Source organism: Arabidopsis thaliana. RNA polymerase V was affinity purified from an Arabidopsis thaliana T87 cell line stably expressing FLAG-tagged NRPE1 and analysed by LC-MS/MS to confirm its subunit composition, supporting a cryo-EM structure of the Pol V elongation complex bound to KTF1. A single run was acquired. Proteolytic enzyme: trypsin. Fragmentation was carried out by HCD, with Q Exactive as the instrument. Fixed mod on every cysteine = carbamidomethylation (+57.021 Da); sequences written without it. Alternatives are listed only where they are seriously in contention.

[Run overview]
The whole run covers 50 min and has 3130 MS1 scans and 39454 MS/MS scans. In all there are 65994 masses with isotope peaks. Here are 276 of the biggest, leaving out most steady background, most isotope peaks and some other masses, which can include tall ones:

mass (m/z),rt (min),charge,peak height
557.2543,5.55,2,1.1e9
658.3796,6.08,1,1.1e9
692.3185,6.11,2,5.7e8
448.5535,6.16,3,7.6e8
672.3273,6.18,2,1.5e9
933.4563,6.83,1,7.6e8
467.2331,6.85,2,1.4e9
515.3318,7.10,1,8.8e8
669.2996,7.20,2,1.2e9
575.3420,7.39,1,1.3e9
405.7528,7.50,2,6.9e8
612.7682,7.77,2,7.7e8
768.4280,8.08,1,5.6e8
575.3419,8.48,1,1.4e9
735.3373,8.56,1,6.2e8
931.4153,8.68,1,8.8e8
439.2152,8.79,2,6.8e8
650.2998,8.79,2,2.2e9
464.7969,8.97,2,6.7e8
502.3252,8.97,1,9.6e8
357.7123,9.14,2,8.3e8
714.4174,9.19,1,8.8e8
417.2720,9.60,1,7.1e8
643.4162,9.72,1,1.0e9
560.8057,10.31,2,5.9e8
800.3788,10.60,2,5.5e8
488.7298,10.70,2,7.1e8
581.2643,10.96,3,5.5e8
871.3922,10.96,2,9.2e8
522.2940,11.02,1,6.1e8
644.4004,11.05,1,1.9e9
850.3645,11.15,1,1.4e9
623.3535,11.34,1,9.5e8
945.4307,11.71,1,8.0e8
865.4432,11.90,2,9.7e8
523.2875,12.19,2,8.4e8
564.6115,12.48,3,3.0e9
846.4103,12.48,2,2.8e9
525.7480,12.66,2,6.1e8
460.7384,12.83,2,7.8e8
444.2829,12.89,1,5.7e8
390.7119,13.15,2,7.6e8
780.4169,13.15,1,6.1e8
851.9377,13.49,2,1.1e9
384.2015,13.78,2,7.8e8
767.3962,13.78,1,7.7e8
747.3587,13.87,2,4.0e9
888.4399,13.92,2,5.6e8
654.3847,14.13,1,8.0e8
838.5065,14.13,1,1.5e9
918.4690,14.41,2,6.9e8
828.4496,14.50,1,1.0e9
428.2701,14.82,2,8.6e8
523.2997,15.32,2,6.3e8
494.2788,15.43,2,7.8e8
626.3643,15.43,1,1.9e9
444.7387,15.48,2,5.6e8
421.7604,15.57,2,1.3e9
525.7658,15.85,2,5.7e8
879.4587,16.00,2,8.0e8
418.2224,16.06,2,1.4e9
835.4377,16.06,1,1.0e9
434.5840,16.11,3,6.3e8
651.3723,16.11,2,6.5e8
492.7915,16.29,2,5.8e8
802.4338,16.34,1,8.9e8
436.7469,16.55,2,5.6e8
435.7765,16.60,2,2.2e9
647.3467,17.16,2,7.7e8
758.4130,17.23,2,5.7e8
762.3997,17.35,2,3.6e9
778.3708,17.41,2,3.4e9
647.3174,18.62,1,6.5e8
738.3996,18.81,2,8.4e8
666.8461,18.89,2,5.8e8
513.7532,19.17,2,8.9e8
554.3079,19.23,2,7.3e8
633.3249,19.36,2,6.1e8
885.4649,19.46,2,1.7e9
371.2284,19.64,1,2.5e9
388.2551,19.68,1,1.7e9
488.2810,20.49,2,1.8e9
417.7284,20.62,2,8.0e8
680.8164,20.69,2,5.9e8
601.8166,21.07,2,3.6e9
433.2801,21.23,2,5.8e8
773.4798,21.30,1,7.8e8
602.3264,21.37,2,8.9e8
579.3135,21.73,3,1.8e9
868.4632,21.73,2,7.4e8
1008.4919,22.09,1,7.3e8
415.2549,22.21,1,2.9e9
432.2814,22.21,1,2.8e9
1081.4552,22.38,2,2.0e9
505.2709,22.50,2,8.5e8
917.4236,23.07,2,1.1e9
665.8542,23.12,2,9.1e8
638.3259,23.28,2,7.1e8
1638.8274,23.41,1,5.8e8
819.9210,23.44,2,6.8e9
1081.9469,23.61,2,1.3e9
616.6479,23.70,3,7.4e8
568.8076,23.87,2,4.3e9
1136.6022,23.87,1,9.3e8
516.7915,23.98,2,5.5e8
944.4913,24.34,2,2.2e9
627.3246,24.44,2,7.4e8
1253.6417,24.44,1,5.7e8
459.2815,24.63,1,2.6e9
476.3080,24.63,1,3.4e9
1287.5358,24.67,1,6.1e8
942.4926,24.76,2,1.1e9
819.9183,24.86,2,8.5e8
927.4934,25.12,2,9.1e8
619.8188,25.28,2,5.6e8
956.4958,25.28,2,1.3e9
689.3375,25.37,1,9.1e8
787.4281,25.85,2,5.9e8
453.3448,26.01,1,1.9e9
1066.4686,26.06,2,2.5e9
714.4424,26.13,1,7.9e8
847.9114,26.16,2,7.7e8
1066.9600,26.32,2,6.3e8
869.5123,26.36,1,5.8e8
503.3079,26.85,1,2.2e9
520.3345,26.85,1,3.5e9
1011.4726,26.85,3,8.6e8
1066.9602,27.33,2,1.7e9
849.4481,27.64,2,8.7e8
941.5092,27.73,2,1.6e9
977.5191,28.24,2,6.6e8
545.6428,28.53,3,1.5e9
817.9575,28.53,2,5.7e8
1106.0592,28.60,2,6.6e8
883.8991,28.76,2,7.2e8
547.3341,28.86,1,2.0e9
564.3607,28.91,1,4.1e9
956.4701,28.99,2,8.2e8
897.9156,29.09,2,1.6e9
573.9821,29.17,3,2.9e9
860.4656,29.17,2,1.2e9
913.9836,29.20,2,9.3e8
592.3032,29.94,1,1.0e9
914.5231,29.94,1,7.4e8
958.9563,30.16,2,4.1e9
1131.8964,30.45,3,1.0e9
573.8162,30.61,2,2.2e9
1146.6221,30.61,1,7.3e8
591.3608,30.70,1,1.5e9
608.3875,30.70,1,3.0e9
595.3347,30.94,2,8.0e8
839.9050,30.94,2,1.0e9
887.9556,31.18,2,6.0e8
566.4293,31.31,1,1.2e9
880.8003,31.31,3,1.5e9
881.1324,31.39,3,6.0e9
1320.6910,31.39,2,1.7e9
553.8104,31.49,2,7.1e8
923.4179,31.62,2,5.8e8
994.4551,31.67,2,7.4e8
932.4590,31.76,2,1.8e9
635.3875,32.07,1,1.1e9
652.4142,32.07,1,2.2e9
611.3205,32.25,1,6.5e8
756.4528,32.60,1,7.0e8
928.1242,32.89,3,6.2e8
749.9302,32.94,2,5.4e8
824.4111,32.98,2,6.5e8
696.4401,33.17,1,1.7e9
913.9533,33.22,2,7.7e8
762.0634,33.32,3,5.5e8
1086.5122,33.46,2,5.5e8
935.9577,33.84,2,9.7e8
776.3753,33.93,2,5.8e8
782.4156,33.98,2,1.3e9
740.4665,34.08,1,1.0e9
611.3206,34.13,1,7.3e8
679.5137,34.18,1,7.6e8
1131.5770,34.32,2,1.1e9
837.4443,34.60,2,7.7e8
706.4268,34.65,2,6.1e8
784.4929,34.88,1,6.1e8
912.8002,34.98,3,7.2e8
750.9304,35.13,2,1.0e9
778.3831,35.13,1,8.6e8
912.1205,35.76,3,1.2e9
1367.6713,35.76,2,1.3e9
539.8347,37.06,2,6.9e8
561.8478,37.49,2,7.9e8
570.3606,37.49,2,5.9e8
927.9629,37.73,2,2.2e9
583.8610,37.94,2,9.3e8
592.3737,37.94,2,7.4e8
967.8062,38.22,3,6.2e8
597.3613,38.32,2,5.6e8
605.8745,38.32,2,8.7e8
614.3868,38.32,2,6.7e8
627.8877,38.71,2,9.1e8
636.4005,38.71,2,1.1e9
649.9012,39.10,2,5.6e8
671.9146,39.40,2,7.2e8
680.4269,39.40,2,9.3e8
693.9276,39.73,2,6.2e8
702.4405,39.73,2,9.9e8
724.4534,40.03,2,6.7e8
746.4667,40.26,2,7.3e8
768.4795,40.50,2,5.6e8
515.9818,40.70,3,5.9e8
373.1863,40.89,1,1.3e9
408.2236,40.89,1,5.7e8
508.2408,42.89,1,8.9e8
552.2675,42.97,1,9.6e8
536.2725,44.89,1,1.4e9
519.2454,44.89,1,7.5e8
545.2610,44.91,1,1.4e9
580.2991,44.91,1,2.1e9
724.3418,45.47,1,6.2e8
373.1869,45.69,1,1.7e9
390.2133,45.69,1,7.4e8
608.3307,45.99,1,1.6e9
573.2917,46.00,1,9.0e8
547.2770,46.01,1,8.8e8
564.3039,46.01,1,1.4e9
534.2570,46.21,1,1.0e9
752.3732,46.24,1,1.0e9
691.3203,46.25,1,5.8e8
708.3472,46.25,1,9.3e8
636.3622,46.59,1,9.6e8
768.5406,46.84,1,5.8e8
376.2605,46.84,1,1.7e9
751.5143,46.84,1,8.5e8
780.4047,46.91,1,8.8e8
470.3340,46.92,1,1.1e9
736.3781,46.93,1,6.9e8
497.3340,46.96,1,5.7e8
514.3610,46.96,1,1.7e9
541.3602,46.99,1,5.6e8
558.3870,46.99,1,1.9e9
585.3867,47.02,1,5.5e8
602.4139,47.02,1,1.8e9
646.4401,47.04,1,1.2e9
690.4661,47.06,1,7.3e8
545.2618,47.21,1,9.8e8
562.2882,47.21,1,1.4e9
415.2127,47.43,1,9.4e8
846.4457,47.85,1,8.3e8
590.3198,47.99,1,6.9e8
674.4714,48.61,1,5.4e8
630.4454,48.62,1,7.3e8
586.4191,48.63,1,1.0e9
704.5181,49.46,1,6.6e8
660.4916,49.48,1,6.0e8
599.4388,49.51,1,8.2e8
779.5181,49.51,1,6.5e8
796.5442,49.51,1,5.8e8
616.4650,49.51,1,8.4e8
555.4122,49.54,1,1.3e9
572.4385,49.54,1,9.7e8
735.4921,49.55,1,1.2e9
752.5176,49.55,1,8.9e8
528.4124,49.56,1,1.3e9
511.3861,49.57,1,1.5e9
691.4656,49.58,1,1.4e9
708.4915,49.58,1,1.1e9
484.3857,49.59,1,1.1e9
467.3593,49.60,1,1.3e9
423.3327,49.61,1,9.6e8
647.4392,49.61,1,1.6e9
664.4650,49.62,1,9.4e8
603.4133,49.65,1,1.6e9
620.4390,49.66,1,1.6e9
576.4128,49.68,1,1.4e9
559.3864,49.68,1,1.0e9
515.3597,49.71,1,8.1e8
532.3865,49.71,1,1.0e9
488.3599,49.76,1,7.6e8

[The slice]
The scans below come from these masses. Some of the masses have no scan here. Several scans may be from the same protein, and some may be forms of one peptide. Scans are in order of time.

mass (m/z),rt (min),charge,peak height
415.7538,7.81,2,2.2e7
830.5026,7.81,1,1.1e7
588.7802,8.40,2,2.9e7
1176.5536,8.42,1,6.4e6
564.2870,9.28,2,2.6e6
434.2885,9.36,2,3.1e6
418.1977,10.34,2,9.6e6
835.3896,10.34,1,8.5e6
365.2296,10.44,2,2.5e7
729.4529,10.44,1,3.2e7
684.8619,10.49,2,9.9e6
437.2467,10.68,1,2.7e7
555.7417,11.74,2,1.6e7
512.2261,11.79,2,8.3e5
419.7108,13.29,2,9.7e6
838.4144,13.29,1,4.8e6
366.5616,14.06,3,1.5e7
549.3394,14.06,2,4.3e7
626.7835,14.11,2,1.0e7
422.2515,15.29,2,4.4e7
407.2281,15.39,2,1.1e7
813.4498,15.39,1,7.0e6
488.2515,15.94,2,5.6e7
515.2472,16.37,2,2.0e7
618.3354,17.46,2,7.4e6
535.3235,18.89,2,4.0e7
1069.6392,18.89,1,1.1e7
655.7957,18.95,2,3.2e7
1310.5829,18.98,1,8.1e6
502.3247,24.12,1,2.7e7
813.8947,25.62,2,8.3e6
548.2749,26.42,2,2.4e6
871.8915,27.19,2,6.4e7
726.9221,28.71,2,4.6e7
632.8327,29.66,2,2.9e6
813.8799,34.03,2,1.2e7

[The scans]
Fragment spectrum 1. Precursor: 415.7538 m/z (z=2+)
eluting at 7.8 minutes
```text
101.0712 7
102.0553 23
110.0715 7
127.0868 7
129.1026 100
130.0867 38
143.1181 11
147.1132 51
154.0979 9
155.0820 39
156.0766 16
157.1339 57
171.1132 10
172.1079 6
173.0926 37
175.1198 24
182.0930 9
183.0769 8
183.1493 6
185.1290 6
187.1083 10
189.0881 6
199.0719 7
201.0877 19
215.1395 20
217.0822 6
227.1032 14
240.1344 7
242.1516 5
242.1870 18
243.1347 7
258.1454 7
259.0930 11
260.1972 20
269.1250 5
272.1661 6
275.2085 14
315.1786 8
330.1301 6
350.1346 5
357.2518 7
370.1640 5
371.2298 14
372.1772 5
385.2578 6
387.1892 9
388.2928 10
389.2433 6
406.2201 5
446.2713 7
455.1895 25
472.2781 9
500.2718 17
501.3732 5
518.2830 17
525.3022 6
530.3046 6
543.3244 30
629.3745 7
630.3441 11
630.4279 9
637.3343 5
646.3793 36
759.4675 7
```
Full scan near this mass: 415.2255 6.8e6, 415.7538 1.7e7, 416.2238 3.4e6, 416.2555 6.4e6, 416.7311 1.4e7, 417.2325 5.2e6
Assigned peaks:
y1-H2O: 129.1026
a2: 157.1339
y1: 147.1132
y1-NH3: 130.0867
y5: 646.3793
imm. E: 102.0553
y2: 260.1972
y2-H2O: 242.1870
y4-H2O: 500.2718
y4: 518.2830
y3-H2O: 371.2298
int(KEE): 387.1892
y5-NH3²⁺: 315.1786
y6: 759.4675
y3: 389.2433
b2: 185.1290
int(EEI): 372.1772
Best hit: AIKEEIK
P(correct): 0.90

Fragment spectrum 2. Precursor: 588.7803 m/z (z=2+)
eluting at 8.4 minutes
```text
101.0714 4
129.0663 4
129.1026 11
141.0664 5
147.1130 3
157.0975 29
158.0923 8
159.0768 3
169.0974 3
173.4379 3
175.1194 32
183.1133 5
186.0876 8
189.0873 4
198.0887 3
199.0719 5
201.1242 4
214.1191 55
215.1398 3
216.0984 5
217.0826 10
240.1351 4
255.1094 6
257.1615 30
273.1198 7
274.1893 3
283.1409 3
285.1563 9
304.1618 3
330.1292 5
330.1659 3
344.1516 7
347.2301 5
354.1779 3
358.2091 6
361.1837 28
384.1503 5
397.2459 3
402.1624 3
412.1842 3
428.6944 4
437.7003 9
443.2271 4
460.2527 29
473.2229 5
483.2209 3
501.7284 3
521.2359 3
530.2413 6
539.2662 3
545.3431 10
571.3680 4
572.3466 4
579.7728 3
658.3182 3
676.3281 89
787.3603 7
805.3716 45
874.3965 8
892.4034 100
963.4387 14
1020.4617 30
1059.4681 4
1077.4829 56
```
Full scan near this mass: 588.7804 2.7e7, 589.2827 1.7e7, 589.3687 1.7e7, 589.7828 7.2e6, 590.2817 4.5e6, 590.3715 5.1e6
Assigned peaks:
y8: 892.4034
y6: 676.3281
y11: 1077.4829
b3: 214.1191
y7: 805.3716
y1: 175.1194
y10: 1020.4617
a4: 257.1615
y4: 460.2527
b2: 157.0975
y3: 361.1837
y9: 963.4387
a2: 129.1026
int(SE): 217.0826
b4: 285.1563
y8-H2O²⁺: 437.7003
y1-NH3: 158.0923
int(GGA): 186.0876
y8-H2O: 874.3965
y7-H2O: 787.3603
int(GGAS): 273.1198
y11-H2O²⁺: 530.2413
int(AS-H2O): 141.0664
int(GAS): 216.0984
int(SE-H2O): 199.0719
y9-H2O²⁺: 473.2229
int(SE-CO): 189.0873
int(GA-CO): 101.0714
y11-H2O: 1059.4681
y4-NH3: 443.2271
int(GA): 129.0663
b5-H2O: 354.1779
int(GAS-H2O): 198.0887
y10-H2O²⁺: 501.7284
y2: 304.1618
prec-H2O²⁺: 579.7728
y6-H2O: 658.3182
b6-H2O: 483.2209
int(AS): 159.0768
Best hit: VGGASESEVGER
P(correct): 0.99
Source protein: Chaperonin CPN60-like 2, mitochondrial (At3g13860, Q93ZM7)

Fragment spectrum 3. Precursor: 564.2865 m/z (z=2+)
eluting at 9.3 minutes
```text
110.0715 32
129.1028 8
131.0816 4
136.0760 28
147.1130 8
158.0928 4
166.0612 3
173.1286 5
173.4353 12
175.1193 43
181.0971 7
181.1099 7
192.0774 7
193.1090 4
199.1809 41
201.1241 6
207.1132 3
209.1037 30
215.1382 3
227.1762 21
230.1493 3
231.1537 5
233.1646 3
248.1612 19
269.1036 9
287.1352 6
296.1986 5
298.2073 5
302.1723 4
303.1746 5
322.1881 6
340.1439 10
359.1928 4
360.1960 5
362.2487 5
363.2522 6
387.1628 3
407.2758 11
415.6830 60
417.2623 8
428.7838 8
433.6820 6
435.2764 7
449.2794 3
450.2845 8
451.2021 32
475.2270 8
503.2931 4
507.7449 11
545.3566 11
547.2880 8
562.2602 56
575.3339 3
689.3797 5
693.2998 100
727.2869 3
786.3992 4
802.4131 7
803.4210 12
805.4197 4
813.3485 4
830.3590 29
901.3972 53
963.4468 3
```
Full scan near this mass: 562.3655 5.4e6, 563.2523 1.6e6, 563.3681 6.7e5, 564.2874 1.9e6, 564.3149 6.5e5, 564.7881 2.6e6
Assigned peaks:
y6: 693.2998
y7²⁺: 415.6830
y5: 562.2602
y8: 901.3972
y1: 175.1193
a2: 199.1809
y8²⁺: 451.2021
imm. H: 110.0715
int(AH): 209.1037
y7: 830.3590
b2: 227.1762
y9²⁺: 507.7449
a4: 407.2758
int(AHM): 340.1439
y4: 475.2270
b4-H2O: 417.2623
b4: 435.2764
int(AH-CO): 181.1099
int(IAH): 322.1881
y1-NH3: 158.0928
y3-NH3: 387.1628
Best hit: IIAHMSANDR
P(correct): 0.99
Source protein: Glucose-6-phosphate isomerase 1, chloroplastic (PGI1, Q8H103)

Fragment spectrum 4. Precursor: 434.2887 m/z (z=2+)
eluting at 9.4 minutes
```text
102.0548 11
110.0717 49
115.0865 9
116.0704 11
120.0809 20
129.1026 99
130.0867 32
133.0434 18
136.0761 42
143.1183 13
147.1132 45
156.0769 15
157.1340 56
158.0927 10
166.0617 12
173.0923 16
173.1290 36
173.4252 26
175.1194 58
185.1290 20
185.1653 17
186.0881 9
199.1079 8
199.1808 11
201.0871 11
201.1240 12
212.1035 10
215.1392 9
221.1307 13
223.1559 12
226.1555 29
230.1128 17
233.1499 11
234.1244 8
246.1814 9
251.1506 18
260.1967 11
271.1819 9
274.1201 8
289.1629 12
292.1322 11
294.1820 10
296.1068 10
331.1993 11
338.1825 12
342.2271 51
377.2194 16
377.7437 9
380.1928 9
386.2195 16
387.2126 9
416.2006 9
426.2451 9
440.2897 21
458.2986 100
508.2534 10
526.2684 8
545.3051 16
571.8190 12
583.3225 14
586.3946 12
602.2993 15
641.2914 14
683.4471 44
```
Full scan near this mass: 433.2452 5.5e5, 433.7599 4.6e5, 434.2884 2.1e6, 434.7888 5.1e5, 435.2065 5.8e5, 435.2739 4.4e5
Assigned peaks:
y4: 458.2986
y1-H2O: 129.1026
a2: 157.1340
y6²⁺: 342.2271
y1: 147.1132
y6: 683.4471
y1-NH3: 130.0867
y4-H2O: 440.2897
b2: 185.1290
y5: 586.3946
y2: 260.1967
y7²⁺: 377.7437
Best hit: LAPKPTLK
P(correct): 0.99
Source protein: Glucose-6-phosphate isomerase 1, chloroplastic (PGI1, Q8H103)

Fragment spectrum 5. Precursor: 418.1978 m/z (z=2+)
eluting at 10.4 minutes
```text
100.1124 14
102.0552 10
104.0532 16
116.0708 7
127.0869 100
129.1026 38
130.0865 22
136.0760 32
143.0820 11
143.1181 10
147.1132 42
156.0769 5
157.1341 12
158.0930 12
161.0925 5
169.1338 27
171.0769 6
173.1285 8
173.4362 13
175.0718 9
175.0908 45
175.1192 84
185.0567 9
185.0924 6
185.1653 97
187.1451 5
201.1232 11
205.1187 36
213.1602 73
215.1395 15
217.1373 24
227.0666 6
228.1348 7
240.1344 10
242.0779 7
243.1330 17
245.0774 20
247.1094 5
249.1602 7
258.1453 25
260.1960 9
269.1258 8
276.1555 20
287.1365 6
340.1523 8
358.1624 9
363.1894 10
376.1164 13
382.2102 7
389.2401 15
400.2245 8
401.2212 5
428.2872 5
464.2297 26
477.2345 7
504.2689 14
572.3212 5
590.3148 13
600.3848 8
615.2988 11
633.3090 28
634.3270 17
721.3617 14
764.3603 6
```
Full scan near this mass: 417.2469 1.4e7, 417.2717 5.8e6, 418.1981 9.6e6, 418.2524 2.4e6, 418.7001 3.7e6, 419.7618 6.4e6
Assigned peaks:
a2: 175.0908
y1: 147.1132
y1-H2O: 129.1026
y5: 633.3090
y2-H2O: 258.1453
y1-NH3: 130.0865
y2: 276.1555
imm. M: 104.0532
y3: 389.2401
y4: 504.2689
int(MED): 376.1164
y5-H2O: 615.2988
imm. E: 102.0552
int(EDL): 358.1624
int(EDL-H2O): 340.1523
y6: 764.3603
Best hit: AMEDLEK
P(correct): 0.99
Source protein: Glucose-6-phosphate isomerase 1, chloroplastic (PGI1, Q8H103)

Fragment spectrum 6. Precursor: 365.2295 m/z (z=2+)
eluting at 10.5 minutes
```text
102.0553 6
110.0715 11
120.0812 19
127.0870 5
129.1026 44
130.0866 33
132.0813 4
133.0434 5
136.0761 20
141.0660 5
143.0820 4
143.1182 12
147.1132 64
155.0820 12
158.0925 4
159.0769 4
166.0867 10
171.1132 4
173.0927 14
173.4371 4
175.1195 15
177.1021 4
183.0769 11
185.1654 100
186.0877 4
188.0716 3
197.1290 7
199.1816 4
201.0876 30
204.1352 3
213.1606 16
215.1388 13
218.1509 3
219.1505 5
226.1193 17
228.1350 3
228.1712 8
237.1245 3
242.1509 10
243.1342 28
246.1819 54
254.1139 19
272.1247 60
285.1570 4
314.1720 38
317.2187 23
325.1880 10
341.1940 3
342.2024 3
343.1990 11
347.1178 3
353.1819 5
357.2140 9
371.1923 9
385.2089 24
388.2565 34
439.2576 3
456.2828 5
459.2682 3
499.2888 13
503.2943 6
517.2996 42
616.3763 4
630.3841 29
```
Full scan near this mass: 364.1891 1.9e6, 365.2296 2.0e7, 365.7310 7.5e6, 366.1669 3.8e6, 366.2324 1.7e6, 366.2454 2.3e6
Assigned peaks:
a2: 185.1654
y1: 147.1132
int(EAA): 272.1247
y2: 246.1819
y1-H2O: 129.1026
y5: 517.2996
int(LEA): 314.1720
y4: 388.2565
y1-NH3: 130.0866
int(EA): 201.0876
y6: 630.3841
int(LE): 243.1342
int(LEAA): 385.2089
y3: 317.2187
int(EAA-H2O): 254.1139
b2: 213.1606
int(EA-CO): 173.0927
y5-H2O: 499.2888
int(LE-CO): 215.1388
int(AV-CO): 143.1182
int(EA-H2O): 183.0769
int(AAV): 242.1509
int(EAAV): 371.1923
y2-H2O: 228.1712
imm. E: 102.0553
int(AA): 143.0820
int(AV): 171.1132
b3: 342.2024
Best hit: VLEAAVK
P(correct): 0.99
Source protein: Chaperonin CPN60-like 2, mitochondrial (At3g13860, Q93ZM7)

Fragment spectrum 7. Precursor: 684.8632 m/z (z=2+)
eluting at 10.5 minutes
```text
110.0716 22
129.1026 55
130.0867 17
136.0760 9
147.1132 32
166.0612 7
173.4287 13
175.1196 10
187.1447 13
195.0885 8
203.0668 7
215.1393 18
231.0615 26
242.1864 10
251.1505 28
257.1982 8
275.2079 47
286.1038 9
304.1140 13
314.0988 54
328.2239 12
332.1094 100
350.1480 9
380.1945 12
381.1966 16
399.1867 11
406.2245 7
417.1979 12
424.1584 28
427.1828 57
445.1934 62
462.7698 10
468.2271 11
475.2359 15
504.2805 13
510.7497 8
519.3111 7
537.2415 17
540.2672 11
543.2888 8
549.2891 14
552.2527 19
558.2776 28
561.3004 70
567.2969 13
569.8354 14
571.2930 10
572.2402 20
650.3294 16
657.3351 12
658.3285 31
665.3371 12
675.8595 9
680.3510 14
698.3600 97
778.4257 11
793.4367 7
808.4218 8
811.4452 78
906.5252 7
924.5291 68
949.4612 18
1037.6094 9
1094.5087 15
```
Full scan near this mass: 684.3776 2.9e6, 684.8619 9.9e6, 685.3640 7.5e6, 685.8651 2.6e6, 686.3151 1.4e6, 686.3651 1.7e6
Assigned peaks:
b3: 332.1094
y7: 698.3600
y8: 811.4452
y6: 561.3004
y9: 924.5291
b4: 445.1934
b4-H2O: 427.1828
y1-H2O: 129.1026
b3-H2O: 314.0988
y2: 275.2079
y1: 147.1132
int(LH): 251.1505
b5: 558.2776
b2: 231.0615
imm. H: 110.0716
int(TI): 215.1393
y1-NH3: 130.0867
b11: 1094.5087
y11²⁺: 569.8354
y7-H2O: 680.3510
int(TI-CO): 187.1447
a3: 304.1140
y5: 504.2805
int(TII): 328.2239
a4: 417.1979
b5-H2O: 540.2672
y9²⁺: 462.7698
y10: 1037.6094
prec-H2O²⁺: 675.8595
b7: 808.4218
y6-H2O: 543.2888
y2-H2O: 257.1982
int(HG): 195.0885
a2: 203.0668
y8²⁺: 406.2245
y8-H2O: 793.4367
y9-H2O: 906.5252
y10²⁺: 519.3111
Best hit: DDTIILHGGGDKK
P(correct): 0.99
Source protein: Chaperonin CPN60-like 2, mitochondrial (At3g13860, Q93ZM7)

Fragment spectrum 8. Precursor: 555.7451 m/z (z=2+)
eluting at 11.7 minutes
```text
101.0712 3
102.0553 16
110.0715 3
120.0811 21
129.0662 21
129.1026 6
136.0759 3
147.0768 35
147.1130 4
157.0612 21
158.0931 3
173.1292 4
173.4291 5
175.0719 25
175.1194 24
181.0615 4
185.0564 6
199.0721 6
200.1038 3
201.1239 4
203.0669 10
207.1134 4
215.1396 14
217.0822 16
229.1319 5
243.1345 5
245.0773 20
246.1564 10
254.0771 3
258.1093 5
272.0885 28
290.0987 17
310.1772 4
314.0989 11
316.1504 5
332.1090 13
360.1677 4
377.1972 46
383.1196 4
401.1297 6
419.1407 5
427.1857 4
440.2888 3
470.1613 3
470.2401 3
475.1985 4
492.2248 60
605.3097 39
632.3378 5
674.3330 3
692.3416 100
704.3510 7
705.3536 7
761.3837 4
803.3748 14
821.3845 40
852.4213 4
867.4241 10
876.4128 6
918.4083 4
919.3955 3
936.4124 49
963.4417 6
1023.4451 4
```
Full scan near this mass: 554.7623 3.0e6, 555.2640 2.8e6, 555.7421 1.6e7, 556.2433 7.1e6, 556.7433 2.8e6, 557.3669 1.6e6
Assigned peaks:
y6: 692.3416
y4: 492.2248
y8: 936.4124
y3: 377.1972
y7: 821.3845
y5: 605.3097
a2: 147.0768
b3-H2O: 272.0885
b2: 175.0719
y1: 175.1194
b2-H2O: 157.0612
int(DE): 245.0773
b3: 290.0987
imm. E: 102.0553
int(ES): 217.0822
y7-H2O: 803.3748
int(SDE): 332.1090
int(SDE-H2O): 314.0989
y2: 246.1564
int(SD): 203.0669
b4-H2O: 401.1297
int(SD-H2O): 185.0564
int(ES-H2O): 199.0721
y2-NH3: 229.1319
int(SID): 316.1504
b4: 419.1407
y4-NH3: 475.1985
y8-H2O: 918.4083
y3-NH3: 360.1677
int(SI-CO): 173.1292
y9: 1023.4451
int(SI): 201.1239
y1-NH3: 158.0931
y6-H2O: 674.3330
Best hit: SSDESIDMAR
P(correct): 0.90
Source protein: Cysteine synthase 1 (OASA1, P47998)

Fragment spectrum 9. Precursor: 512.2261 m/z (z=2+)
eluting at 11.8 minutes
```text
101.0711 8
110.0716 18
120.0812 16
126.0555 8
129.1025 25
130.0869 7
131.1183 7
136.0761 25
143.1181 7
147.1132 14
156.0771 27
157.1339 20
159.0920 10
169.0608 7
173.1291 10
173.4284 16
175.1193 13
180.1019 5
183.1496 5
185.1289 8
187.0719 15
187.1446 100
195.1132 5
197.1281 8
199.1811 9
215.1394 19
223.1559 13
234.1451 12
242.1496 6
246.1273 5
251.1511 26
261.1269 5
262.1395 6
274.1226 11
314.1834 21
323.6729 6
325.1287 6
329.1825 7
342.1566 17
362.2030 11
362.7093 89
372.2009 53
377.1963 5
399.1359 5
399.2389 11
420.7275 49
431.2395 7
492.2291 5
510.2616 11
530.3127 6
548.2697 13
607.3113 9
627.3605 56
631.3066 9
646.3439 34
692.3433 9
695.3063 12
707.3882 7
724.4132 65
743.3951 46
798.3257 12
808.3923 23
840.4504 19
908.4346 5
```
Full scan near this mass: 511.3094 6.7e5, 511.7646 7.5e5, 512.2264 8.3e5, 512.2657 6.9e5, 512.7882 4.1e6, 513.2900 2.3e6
Against scan 8, the neutral mass is about 87.04 Da lighter. Recurring here: scan 8's y1, y3, y4 and y6.
Assigned peaks:
y1: 175.1193
y6: 692.3433
y4: 492.2291
y3: 377.1963
Best hit: SDESIDMAR
P(correct): 0.60
Source protein: Cysteine synthase 1 (OASA1, P47998), if the peptide is right

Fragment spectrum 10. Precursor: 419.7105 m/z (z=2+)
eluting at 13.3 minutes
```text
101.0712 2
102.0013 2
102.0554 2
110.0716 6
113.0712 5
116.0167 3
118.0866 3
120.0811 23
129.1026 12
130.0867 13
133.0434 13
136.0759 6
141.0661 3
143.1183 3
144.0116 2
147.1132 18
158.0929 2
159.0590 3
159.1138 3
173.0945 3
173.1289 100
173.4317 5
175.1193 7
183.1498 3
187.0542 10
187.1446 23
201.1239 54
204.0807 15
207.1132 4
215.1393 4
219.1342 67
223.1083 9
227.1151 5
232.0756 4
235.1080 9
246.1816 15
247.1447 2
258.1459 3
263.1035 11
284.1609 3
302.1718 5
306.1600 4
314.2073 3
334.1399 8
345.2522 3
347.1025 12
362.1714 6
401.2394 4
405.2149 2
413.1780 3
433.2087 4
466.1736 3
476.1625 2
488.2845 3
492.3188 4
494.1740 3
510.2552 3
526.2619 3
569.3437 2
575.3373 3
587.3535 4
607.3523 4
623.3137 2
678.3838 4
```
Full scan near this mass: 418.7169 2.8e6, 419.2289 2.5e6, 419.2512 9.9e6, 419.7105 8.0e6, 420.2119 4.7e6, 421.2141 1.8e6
Assigned peaks:
imm. F: 120.0811
y1: 147.1132
a2: 204.0807
y2: 246.1816
y1-NH3: 130.0867
a1: 133.0434
y1-H2O: 129.1026
b3: 347.1025
int(ADF): 334.1399
int(DFV): 362.1714
y5: 607.3523
b2: 232.0756
int(ADFV): 433.2087
y6: 678.3838
y4: 492.3188
a4: 466.1736
y3: 345.2522
b4: 494.1740
b4-H2O: 476.1625
Best hit: CADFVVK
P(correct): 0.99
Source protein: Sorbitol dehydrogenase (SDH, Q9FJ95)

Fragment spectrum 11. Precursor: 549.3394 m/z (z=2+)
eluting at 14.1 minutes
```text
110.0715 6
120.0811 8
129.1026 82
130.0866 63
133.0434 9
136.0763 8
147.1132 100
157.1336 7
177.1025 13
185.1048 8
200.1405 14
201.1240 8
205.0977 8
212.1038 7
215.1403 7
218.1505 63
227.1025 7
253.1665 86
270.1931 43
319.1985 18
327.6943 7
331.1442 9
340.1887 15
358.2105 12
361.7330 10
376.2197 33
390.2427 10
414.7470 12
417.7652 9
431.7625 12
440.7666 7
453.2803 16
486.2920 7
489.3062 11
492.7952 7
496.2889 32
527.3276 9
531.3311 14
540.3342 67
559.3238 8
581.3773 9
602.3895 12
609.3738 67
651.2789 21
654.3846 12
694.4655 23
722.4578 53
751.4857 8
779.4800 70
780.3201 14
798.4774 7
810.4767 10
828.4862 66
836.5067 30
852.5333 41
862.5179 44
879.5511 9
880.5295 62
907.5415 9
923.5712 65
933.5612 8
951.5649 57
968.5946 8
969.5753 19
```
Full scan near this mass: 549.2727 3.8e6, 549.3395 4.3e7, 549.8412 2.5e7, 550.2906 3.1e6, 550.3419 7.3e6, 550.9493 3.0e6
Assigned peaks:
y1: 147.1132
b2-NH3: 253.1665
y1-H2O: 129.1026
b7: 779.4800
prec-H2O²⁺: 540.3342
b5: 609.3738
y8: 828.4862
a9: 923.5712
y2: 218.1505
y1-NH3: 130.0866
b8: 880.5295
b9: 951.5649
b6: 722.4578
b8-H2O: 862.5179
b2: 270.1931
a8: 852.5333
y4: 376.2197
b4: 496.2889
a6: 694.4655
y3: 319.1985
int(PEL): 340.1887
y2-H2O: 200.1405
b8-H2O²⁺: 431.7625
y4-H2O: 358.2105
y6: 602.3895
y8²⁺: 414.7470
y5: 489.3062
b7²⁺: 390.2427
b6²⁺: 361.7330
y8-H2O: 810.4767
a5: 581.3773
b9-H2O: 933.5612
a7: 751.4857
y2-NH3: 201.1240
int(PE): 227.1025
y9²⁺: 492.7952
b8²⁺: 440.7666
Best hit: IRPELLGTAK
P(correct): 0.99
Source protein: Chaperonin CPN60-like 2, mitochondrial (At3g13860, Q93ZM7)

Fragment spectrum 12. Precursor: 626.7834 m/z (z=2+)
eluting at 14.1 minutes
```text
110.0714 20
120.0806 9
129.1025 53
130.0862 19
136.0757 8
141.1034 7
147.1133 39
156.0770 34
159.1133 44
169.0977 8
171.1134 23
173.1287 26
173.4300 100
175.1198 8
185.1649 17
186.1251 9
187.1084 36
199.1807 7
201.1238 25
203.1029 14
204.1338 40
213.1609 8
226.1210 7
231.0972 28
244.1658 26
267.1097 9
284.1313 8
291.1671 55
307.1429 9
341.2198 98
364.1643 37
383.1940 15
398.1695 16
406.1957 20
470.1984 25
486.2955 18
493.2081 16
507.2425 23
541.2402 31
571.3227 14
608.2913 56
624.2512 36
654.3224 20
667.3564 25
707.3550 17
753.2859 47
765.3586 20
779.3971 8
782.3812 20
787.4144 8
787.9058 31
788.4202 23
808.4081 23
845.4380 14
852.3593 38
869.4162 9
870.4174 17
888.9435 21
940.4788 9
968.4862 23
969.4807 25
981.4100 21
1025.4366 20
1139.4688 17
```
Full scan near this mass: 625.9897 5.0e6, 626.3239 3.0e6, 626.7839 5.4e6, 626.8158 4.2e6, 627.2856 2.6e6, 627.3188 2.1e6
Assigned peaks:
y1-H2O: 129.1025
y6: 753.2859
y1: 147.1133
y7: 852.3593
y3: 364.1643
y5: 624.2512
a3: 244.1658
b2: 171.1134
y8: 981.4100
y1-NH3: 130.0862
y10: 1139.4688
y4: 493.2081
b4-H2O: 383.1940
y2: 307.1429
Best hit: LGTEVEMEGCK
P(correct): 0.99
Source protein: ATP-citrate synthase alpha chain protein 3 (ACLA-3, O80526)

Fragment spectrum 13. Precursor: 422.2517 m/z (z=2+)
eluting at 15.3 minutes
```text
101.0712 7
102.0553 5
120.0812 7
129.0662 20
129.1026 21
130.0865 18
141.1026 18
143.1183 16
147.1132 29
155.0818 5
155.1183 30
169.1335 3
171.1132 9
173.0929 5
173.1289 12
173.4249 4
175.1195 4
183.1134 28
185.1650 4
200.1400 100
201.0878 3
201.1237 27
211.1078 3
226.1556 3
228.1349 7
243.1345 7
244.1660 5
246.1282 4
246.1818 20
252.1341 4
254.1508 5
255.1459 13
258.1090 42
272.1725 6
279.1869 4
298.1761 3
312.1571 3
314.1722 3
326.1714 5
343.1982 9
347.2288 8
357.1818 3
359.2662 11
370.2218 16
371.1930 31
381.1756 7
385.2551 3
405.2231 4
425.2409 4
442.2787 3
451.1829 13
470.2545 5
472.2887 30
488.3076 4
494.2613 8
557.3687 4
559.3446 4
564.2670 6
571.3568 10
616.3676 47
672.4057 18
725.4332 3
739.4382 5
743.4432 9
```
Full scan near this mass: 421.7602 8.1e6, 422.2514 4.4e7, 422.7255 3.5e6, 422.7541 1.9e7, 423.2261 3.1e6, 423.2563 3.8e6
Assigned peaks:
a2: 200.1400
y6: 616.3676
int(GAE): 258.1090
int(IGAE): 371.1930
y1: 147.1132
y1-H2O: 129.1026
y2: 246.1818
y1-NH3: 130.0865
y3: 359.2662
b2: 228.1349
imm. E: 102.0553
y4: 488.3076
y5: 559.3446
int(AEL): 314.1722
b2-NH3: 211.1078
Best hit: NIGAELVK
P(correct): 0.99
Source protein: Chaperonin CPN60-like 2, mitochondrial (At3g13860, Q93ZM7)

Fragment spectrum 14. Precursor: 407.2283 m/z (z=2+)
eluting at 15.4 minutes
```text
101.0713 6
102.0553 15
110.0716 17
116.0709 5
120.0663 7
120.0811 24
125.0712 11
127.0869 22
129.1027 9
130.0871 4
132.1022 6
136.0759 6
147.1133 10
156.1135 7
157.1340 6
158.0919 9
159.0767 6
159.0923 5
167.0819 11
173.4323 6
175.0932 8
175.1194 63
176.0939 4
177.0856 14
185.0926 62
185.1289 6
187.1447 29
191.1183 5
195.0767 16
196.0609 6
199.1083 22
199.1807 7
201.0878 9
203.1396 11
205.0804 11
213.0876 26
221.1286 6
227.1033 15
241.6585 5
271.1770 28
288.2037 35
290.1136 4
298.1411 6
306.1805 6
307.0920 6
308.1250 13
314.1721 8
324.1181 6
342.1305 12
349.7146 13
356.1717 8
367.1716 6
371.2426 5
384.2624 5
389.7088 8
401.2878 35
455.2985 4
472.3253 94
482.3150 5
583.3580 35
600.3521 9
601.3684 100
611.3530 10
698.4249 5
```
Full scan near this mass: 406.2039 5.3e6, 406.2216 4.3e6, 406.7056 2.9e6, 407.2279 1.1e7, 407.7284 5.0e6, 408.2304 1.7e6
Assigned peaks:
y5: 601.3684
y4: 472.3253
y1: 175.1194
a2: 185.0926
y2: 288.2037
y5-H2O: 583.3580
y3: 401.2878
y2-NH3: 271.1770
b2: 213.0876
int(PE-CO): 199.1083
b2-H2O: 195.0767
imm. E: 102.0553
int(PE): 227.1033
y6²⁺: 349.7146
b3: 342.1305
y1-NH3: 158.0919
int(EA): 201.0878
int(EAI): 314.1721
int(AI-CO): 157.1340
int(PEA): 298.1411
b3-H2O: 324.1181
int(AI): 185.1289
y3-NH3: 384.2624
y6: 698.4249
y4-NH3: 455.2985
Best hit: DPEAIIR
P(correct): 0.95
Close rivals: DPEALLR (0.05)
Source protein: Bifunctional protein FolD 2 (FOLD2, Q9LHH7) (or a close relative)

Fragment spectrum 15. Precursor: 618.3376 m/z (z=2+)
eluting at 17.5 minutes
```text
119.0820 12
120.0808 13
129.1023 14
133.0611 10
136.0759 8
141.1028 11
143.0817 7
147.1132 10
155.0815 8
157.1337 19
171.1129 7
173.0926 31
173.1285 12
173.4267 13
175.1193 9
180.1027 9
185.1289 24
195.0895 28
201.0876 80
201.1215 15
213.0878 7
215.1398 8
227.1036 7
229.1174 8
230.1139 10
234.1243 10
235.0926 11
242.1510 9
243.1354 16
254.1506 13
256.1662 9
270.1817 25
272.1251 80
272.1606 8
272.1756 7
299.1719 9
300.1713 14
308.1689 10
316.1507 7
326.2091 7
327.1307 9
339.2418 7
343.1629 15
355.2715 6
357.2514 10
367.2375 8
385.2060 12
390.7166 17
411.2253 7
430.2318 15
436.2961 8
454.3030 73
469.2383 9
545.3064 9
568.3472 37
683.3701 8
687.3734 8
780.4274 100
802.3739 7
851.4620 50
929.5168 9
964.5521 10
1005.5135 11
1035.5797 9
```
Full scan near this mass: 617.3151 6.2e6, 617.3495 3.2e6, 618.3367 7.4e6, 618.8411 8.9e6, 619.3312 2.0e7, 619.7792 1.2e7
Assigned peaks:
y7: 780.4274
b3: 272.1251
b2: 201.0876
y4: 454.3030
y8: 851.4620
y5: 568.3472
a2: 173.0926
int(AL): 185.1289
int(AL-CO): 157.1337
y7²⁺: 390.7166
y1-H2O: 129.1023
b4: 385.2060
y9: 964.5521
y1: 147.1132
y3: 357.2514
int(ALA): 256.1662
y10: 1035.5797
int(PDN): 327.1307
y4-H2O: 436.2961
y6: 683.3701
int(PD): 213.0878
y3-H2O: 339.2418
Best hit: AEALAPDNPPLK
P(correct): 0.99
Source protein: Glucose-6-phosphate isomerase 1, chloroplastic (PGI1, Q8H103)

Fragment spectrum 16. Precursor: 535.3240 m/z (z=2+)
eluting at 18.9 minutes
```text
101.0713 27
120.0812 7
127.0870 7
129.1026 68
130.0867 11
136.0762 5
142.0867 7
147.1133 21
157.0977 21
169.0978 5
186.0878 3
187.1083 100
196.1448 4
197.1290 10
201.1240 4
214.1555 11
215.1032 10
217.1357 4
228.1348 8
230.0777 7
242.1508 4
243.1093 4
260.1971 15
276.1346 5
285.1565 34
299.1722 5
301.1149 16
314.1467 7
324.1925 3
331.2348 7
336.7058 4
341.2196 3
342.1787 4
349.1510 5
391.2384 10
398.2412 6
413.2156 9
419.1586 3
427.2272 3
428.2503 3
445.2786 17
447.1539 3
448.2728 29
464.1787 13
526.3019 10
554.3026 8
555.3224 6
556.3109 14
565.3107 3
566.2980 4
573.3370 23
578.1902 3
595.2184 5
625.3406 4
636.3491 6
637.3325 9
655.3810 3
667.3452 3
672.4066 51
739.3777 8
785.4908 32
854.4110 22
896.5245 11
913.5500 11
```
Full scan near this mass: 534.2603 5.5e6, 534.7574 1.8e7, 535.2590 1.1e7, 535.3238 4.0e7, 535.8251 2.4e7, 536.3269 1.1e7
Assigned peaks:
a2: 129.1026
y6: 672.4066
b3: 285.1565
y7: 785.4908
imm. Q: 101.0713
y5: 573.3370
y1: 147.1133
b2: 157.0977
y4: 445.2786
y2: 260.1971
y5-NH3: 556.3109
y8-NH3: 896.5245
y8: 913.5500
int(QI-CO): 214.1555
y1-NH3: 130.0867
int(VQNA): 413.2156
int(VQ): 228.1348
y3: 331.2348
int(QNA): 314.1467
b4: 398.2412
int(NAL): 299.1722
int(QN): 243.1093
int(VQN): 342.1787
int(QI): 242.1508
y6²⁺: 336.7058
int(VQI): 341.2196
y4-NH3: 428.2503
y6-NH3: 655.3810
int(NA): 186.0878
Best hit: GVQIVQNALK
P(correct): 0.99
Source protein: Chaperonin CPN60-like 2, mitochondrial (At3g13860, Q93ZM7)

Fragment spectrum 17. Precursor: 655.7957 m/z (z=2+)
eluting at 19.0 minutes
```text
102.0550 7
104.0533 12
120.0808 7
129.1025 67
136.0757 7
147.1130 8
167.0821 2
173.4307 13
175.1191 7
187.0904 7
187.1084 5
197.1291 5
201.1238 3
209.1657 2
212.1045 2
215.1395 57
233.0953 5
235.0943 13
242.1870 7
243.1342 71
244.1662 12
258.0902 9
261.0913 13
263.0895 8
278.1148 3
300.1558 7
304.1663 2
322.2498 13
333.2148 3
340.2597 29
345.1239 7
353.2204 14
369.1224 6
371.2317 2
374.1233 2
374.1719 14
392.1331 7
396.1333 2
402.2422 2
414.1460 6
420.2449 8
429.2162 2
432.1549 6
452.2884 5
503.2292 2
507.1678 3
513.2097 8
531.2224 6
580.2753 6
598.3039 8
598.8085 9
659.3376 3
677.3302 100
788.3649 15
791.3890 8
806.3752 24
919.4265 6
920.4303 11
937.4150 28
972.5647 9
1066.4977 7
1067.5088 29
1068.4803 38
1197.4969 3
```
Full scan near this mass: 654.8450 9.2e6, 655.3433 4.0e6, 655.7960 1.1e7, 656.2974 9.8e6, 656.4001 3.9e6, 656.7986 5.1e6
Assigned peaks:
y6: 677.3302
b2: 243.1342
y1-H2O: 129.1025
a2: 215.1395
y8: 937.4150
y7: 806.3752
y7-H2O: 788.3649
b3: 374.1719
int(EM): 261.0913
int(MM-CO): 235.0943
imm. M: 104.0533
int(PC): 258.0902
y4: 420.2449
int(MM): 263.0895
y1: 147.1130
int(PCS): 345.1239
int(EMM): 392.1331
imm. E: 102.0550
y5: 580.2753
int(PCSS): 432.1549
int(PCSSV): 531.2224
int(SV): 187.1084
int(EM-CO): 233.0953
y10: 1197.4969
y3: 333.2148
int(EMM-H2O): 374.1233
Best hit: LEMMEPCSSVK
P(correct): 0.99
Source protein: Cysteine synthase 1 (OASA1, P47998) (or a close relative)

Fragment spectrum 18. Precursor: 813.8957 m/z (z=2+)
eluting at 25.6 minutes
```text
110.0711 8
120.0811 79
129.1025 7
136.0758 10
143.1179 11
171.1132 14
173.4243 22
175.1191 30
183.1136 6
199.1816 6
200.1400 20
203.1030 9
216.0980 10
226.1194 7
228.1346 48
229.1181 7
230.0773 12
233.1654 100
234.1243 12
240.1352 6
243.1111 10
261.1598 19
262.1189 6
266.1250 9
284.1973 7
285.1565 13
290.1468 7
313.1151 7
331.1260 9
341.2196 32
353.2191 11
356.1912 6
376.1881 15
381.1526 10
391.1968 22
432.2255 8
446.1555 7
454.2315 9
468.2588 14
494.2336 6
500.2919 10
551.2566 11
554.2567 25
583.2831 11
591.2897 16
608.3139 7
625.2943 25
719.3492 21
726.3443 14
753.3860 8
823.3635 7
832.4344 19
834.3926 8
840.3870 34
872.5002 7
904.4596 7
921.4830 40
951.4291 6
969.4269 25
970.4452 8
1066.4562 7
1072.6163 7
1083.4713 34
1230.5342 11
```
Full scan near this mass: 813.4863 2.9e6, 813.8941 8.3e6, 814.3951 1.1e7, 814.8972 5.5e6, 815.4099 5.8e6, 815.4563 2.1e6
Assigned peaks:
a2: 233.1654
imm. F: 120.0811
y9: 921.4830
b2: 261.1598
int(PAGIDH): 591.2897
b3: 376.1881
y4: 468.2588
y5: 583.2831
int(DHQ): 381.1526
int(PAGID): 454.2315
int(DNT): 331.1260
y7: 753.3860
imm. H: 110.0711
y9-NH3: 904.4596
int(DNT-H2O): 313.1151
int(DNTD): 446.1555
int(PAG): 226.1194
int(IDHQ): 494.2336
Best hit: FIDNTDPAGIDHQIA
P(correct): 0.90
Source protein: Glucose-6-phosphate isomerase 1, chloroplastic (PGI1, Q8H103)

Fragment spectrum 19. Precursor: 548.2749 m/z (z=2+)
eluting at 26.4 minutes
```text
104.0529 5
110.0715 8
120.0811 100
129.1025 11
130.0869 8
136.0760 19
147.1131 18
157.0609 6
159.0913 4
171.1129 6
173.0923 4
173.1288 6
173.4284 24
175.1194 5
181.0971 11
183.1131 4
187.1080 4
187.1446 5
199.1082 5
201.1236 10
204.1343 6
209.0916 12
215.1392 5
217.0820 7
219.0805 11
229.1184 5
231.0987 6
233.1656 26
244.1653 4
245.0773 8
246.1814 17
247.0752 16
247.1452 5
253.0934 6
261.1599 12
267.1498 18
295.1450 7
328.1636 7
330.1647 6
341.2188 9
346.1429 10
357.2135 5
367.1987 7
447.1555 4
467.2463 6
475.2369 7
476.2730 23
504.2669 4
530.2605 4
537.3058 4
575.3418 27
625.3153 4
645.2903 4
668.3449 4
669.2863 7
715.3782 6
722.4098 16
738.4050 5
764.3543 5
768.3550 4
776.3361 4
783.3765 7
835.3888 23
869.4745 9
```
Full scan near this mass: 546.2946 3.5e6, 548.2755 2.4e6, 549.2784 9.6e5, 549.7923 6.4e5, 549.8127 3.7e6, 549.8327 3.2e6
Against scan 5, the neutral mass is about 260.15 Da heavier. The peaks in common include scan 5's y1, y4 and y6.
Assigned peaks:
imm. F: 120.0811
a2: 233.1656
y7: 835.3888
y1: 147.1131
b2: 261.1599
y1-H2O: 129.1025
y1-NH3: 130.0869
y6: 764.3543
imm. M: 104.0529
int(AMED): 447.1555
y4: 504.2669
Best hit: FLAMEDLEK
P(correct): 0.98
Source protein: a variant or close relative of Glucose-6-phosphate isomerase 1, chloroplastic (PGI1, Q8H103)

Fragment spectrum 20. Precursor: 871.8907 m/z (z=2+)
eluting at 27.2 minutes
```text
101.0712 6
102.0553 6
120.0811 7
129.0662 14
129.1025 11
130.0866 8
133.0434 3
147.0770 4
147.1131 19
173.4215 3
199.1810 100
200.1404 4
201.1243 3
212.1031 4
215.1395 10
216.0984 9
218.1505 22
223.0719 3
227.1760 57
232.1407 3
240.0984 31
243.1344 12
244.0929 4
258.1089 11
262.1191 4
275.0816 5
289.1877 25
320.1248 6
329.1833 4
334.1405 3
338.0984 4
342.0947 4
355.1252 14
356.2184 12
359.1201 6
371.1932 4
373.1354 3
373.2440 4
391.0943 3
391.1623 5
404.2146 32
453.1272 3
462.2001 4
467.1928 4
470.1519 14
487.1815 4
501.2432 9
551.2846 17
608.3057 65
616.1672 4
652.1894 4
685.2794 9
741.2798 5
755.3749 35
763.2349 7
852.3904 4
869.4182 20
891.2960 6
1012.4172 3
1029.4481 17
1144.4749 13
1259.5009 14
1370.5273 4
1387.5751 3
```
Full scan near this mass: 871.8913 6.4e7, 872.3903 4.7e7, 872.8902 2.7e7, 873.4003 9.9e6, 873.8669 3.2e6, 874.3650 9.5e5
Assigned peaks:
a2: 199.1810
y6: 608.3057
b2: 227.1760
y7: 755.3749
y4: 404.2146
int(EQ-H2O): 240.0984
y3: 289.1877
y2: 218.1505
y8: 869.4182
y1: 147.1131
y5: 551.2846
y9: 1029.4481
int(EQD-H2O): 355.1252
y11: 1259.5009
y10: 1144.4749
b3: 356.2184
int(LE): 243.1344
int(EQ): 258.1089
y1-H2O: 129.1025
int(LE-CO): 215.1395
int(QD-CO): 216.0984
y12-H2O²⁺: 685.2794
y1-NH3: 130.0866
imm. F: 120.0811
imm. E: 102.0553
int(QDD): 359.1201
int(GFD): 320.1248
imm. Q: 101.0712
int(GFDA): 391.1623
int(CN): 275.0816
int(QD): 244.0929
y2-H2O: 200.1404
int(FGFD): 467.1928
int(LEQ): 371.1932
y8-NH3: 852.3904
int(NF): 262.1191
y12-NH3: 1370.5273
imm. C(cam): 133.0434
int(EQD): 373.1354
y2-NH3: 201.1243
int(FDA): 334.1405
y9-NH3: 1012.4172
int(DDC): 391.0943
Best hit: LLEQDDCNFGFDAAK
P(correct): 0.99
Source protein: Chaperonin CPN60-like 2, mitochondrial (At3g13860, Q93ZM7)

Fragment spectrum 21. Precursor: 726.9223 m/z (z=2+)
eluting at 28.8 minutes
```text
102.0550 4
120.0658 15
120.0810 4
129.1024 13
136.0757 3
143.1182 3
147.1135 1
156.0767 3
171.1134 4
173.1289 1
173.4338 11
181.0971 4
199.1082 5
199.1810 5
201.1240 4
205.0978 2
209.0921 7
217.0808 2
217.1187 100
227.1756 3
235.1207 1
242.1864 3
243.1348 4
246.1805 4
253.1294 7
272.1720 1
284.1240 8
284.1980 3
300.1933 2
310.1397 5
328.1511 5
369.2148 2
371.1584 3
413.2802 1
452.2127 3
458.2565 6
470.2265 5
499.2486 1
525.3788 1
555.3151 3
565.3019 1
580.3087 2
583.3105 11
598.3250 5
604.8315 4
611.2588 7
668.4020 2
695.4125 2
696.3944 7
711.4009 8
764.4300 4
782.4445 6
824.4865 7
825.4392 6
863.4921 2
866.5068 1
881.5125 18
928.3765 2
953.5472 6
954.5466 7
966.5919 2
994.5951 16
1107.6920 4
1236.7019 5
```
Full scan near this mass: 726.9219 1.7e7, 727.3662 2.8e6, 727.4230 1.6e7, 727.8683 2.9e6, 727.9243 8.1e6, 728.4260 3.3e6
Assigned peaks:
y2: 217.1187
b9: 881.5125
b10: 994.5951
y1: 120.0658
int(PGESVL): 583.3105
int(PGE): 284.1240
b8: 782.4445
y2-H2O: 199.1082
y3-H2O: 328.1511
int(LI-CO): 199.1810
int(PGESV): 470.2265
b11: 1107.6920
y1-H2O: 102.0550
b8-H2O: 764.4300
b2: 171.1134
int(IE): 243.1348
int(LI): 227.1756
int(PGES): 371.1584
b3: 284.1980
a2: 143.1182
int(IK): 242.1864
int(SVL): 300.1933
int(ES): 217.0808
b7: 695.4125
int(SVLI): 413.2802
Best hit: GLIKPGESVLIEPT
P(correct): 0.99
Source protein: Cysteine synthase 1 (OASA1, P47998) (or a close relative)

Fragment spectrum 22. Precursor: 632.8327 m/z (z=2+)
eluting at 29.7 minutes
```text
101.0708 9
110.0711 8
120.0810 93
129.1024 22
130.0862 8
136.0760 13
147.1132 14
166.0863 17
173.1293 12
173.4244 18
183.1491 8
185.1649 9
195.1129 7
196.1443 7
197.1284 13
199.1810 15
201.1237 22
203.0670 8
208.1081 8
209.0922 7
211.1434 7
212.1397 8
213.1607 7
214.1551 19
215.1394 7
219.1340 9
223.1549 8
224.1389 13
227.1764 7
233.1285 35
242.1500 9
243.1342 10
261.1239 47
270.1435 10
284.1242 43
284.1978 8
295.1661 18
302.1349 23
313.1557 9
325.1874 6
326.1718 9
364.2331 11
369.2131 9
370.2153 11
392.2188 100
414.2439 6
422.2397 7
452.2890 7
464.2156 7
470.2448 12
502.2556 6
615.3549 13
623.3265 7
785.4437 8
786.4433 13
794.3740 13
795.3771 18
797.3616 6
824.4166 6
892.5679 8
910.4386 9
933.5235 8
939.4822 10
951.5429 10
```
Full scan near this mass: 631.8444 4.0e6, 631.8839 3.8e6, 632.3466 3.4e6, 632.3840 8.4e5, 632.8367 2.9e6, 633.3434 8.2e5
Assigned peaks:
imm. F: 120.0810
y1-H2O: 129.1024
a2: 199.1810
y1: 147.1132
imm. Q: 101.0708
y7: 910.4386
y1-NH3: 130.0862
b2: 227.1764
y6: 797.3616
Best hit: ILQLEMENFK
P(correct): 0.70
Source protein: Structural maintenance of chromosomes protein 1 (SMC1, Q6Q1P4), if the peptide is right

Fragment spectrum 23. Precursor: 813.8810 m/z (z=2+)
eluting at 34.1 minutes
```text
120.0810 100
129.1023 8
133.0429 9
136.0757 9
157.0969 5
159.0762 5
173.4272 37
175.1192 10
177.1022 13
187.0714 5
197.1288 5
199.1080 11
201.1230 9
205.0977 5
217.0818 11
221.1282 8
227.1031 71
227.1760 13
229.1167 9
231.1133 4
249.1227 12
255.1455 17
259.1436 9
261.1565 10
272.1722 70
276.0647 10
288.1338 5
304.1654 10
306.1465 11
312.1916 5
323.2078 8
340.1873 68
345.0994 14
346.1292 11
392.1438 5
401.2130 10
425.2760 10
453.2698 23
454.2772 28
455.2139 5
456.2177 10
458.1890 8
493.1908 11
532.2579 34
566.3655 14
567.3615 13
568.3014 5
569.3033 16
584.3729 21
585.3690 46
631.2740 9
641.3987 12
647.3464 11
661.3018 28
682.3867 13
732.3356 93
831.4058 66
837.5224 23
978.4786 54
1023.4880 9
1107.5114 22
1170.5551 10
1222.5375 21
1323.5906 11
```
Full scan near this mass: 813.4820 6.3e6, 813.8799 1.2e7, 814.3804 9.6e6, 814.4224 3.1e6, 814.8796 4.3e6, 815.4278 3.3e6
Assigned peaks:
imm. F: 120.0810
y6: 732.3356
int(EP): 227.1031
y2: 272.1722
y7: 831.4058
y8: 978.4786
y4: 532.2579
y5: 661.3018
y9: 1107.5114
y10: 1222.5375
y2-NH3: 255.1455
int(GF-CO): 177.1022
int(FT): 249.1227
int(TD): 217.0818
int(EP-CO): 199.1080
int(FTDE): 493.1908
int(GFT): 306.1465
y11: 1323.5906
y3: 401.2130
b3: 304.1654
y1: 175.1192
b6-H2O: 631.2740
int(FT-CO): 221.1282
a2: 129.1023
b2: 157.0969
int(GF): 205.0977
int(GFT-H2O): 288.1338
int(DEF): 392.1438
int(FT-H2O): 231.1133
Best hit: VGFTDEFVAEMEPR
P(correct): 0.99
Source protein: Glucose-6-phosphate isomerase 1, chloroplastic (PGI1, Q8H103)

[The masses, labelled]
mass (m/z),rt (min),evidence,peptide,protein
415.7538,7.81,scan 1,AIKEEIK,-
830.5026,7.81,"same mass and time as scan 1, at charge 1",AIKEEIK,-
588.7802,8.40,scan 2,VGGASESEVGER,At3g13860
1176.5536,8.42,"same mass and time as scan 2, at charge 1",VGGASESEVGER,At3g13860
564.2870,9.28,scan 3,IIAHMSANDR,PGI1
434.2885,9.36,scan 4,LAPKPTLK,PGI1
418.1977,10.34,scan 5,AMEDLEK,PGI1
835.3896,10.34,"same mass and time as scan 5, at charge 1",AMEDLEK,PGI1
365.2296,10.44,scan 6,VLEAAVK,At3g13860
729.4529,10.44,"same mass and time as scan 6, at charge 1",VLEAAVK,At3g13860
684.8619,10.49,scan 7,DDTIILHGGGDKK,At3g13860
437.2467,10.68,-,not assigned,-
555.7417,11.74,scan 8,SSDESIDMAR,OASA1
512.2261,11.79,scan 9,SDESIDMAR (uncertain),"OASA1, if the peptide is right"
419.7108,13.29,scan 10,CADFVVK,SDH
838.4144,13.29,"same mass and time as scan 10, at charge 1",CADFVVK,SDH
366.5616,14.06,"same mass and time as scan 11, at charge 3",IRPELLGTAK,At3g13860
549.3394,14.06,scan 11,IRPELLGTAK,At3g13860
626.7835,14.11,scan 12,LGTEVEMEGCK,ACLA-3
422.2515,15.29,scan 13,NIGAELVK,At3g13860
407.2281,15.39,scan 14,DPEAIIR,FOLD2 (or a close relative)
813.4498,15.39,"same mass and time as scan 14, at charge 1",DPEAIIR,FOLD2 (or a close relative)
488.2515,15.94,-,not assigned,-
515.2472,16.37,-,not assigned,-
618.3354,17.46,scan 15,AEALAPDNPPLK,PGI1
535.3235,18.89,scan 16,GVQIVQNALK,At3g13860
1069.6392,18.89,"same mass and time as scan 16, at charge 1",GVQIVQNALK,At3g13860
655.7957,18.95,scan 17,LEMMEPCSSVK,OASA1 (or a close relative)
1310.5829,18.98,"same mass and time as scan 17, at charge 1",LEMMEPCSSVK,OASA1 (or a close relative)
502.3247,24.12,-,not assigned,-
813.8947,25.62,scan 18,FIDNTDPAGIDHQIA,PGI1
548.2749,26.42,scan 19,FLAMEDLEK,a variant or close relative of PGI1
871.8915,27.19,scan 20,LLEQDDCNFGFDAAK,At3g13860
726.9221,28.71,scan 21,GLIKPGESVLIEPT,OASA1 (or a close relative)
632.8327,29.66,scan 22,ILQLEMENFK (uncertain),"SMC1, if the peptide is right"
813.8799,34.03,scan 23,VGFTDEFVAEMEPR,PGI1

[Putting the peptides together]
- Scans 2, 6, 7, 11, 13, 16 and 20: 7 peptides of Chaperonin CPN60-like 2, mitochondrial (At3g13860, Q93ZM7). These scans cover residues 98-105, 266-272, 342-351, 358-370, 411-422, 469-478 and 499-513 of its 572 residues.
- Scans 3, 4, 5, 15, 18, 19 and 23: 7 peptides of Glucose-6-phosphate isomerase 1, chloroplastic (PGI1, Q8H103) or of its close relatives.
- Scans 8, 17 and 21: 3 peptides of Cysteine synthase 1 (OASA1, P47998). These scans cover residues 36-46, 61-74 and 247-256 of its 322 residues. 2 of the peptides could also come from a close relative. Scan 9 may belong here too.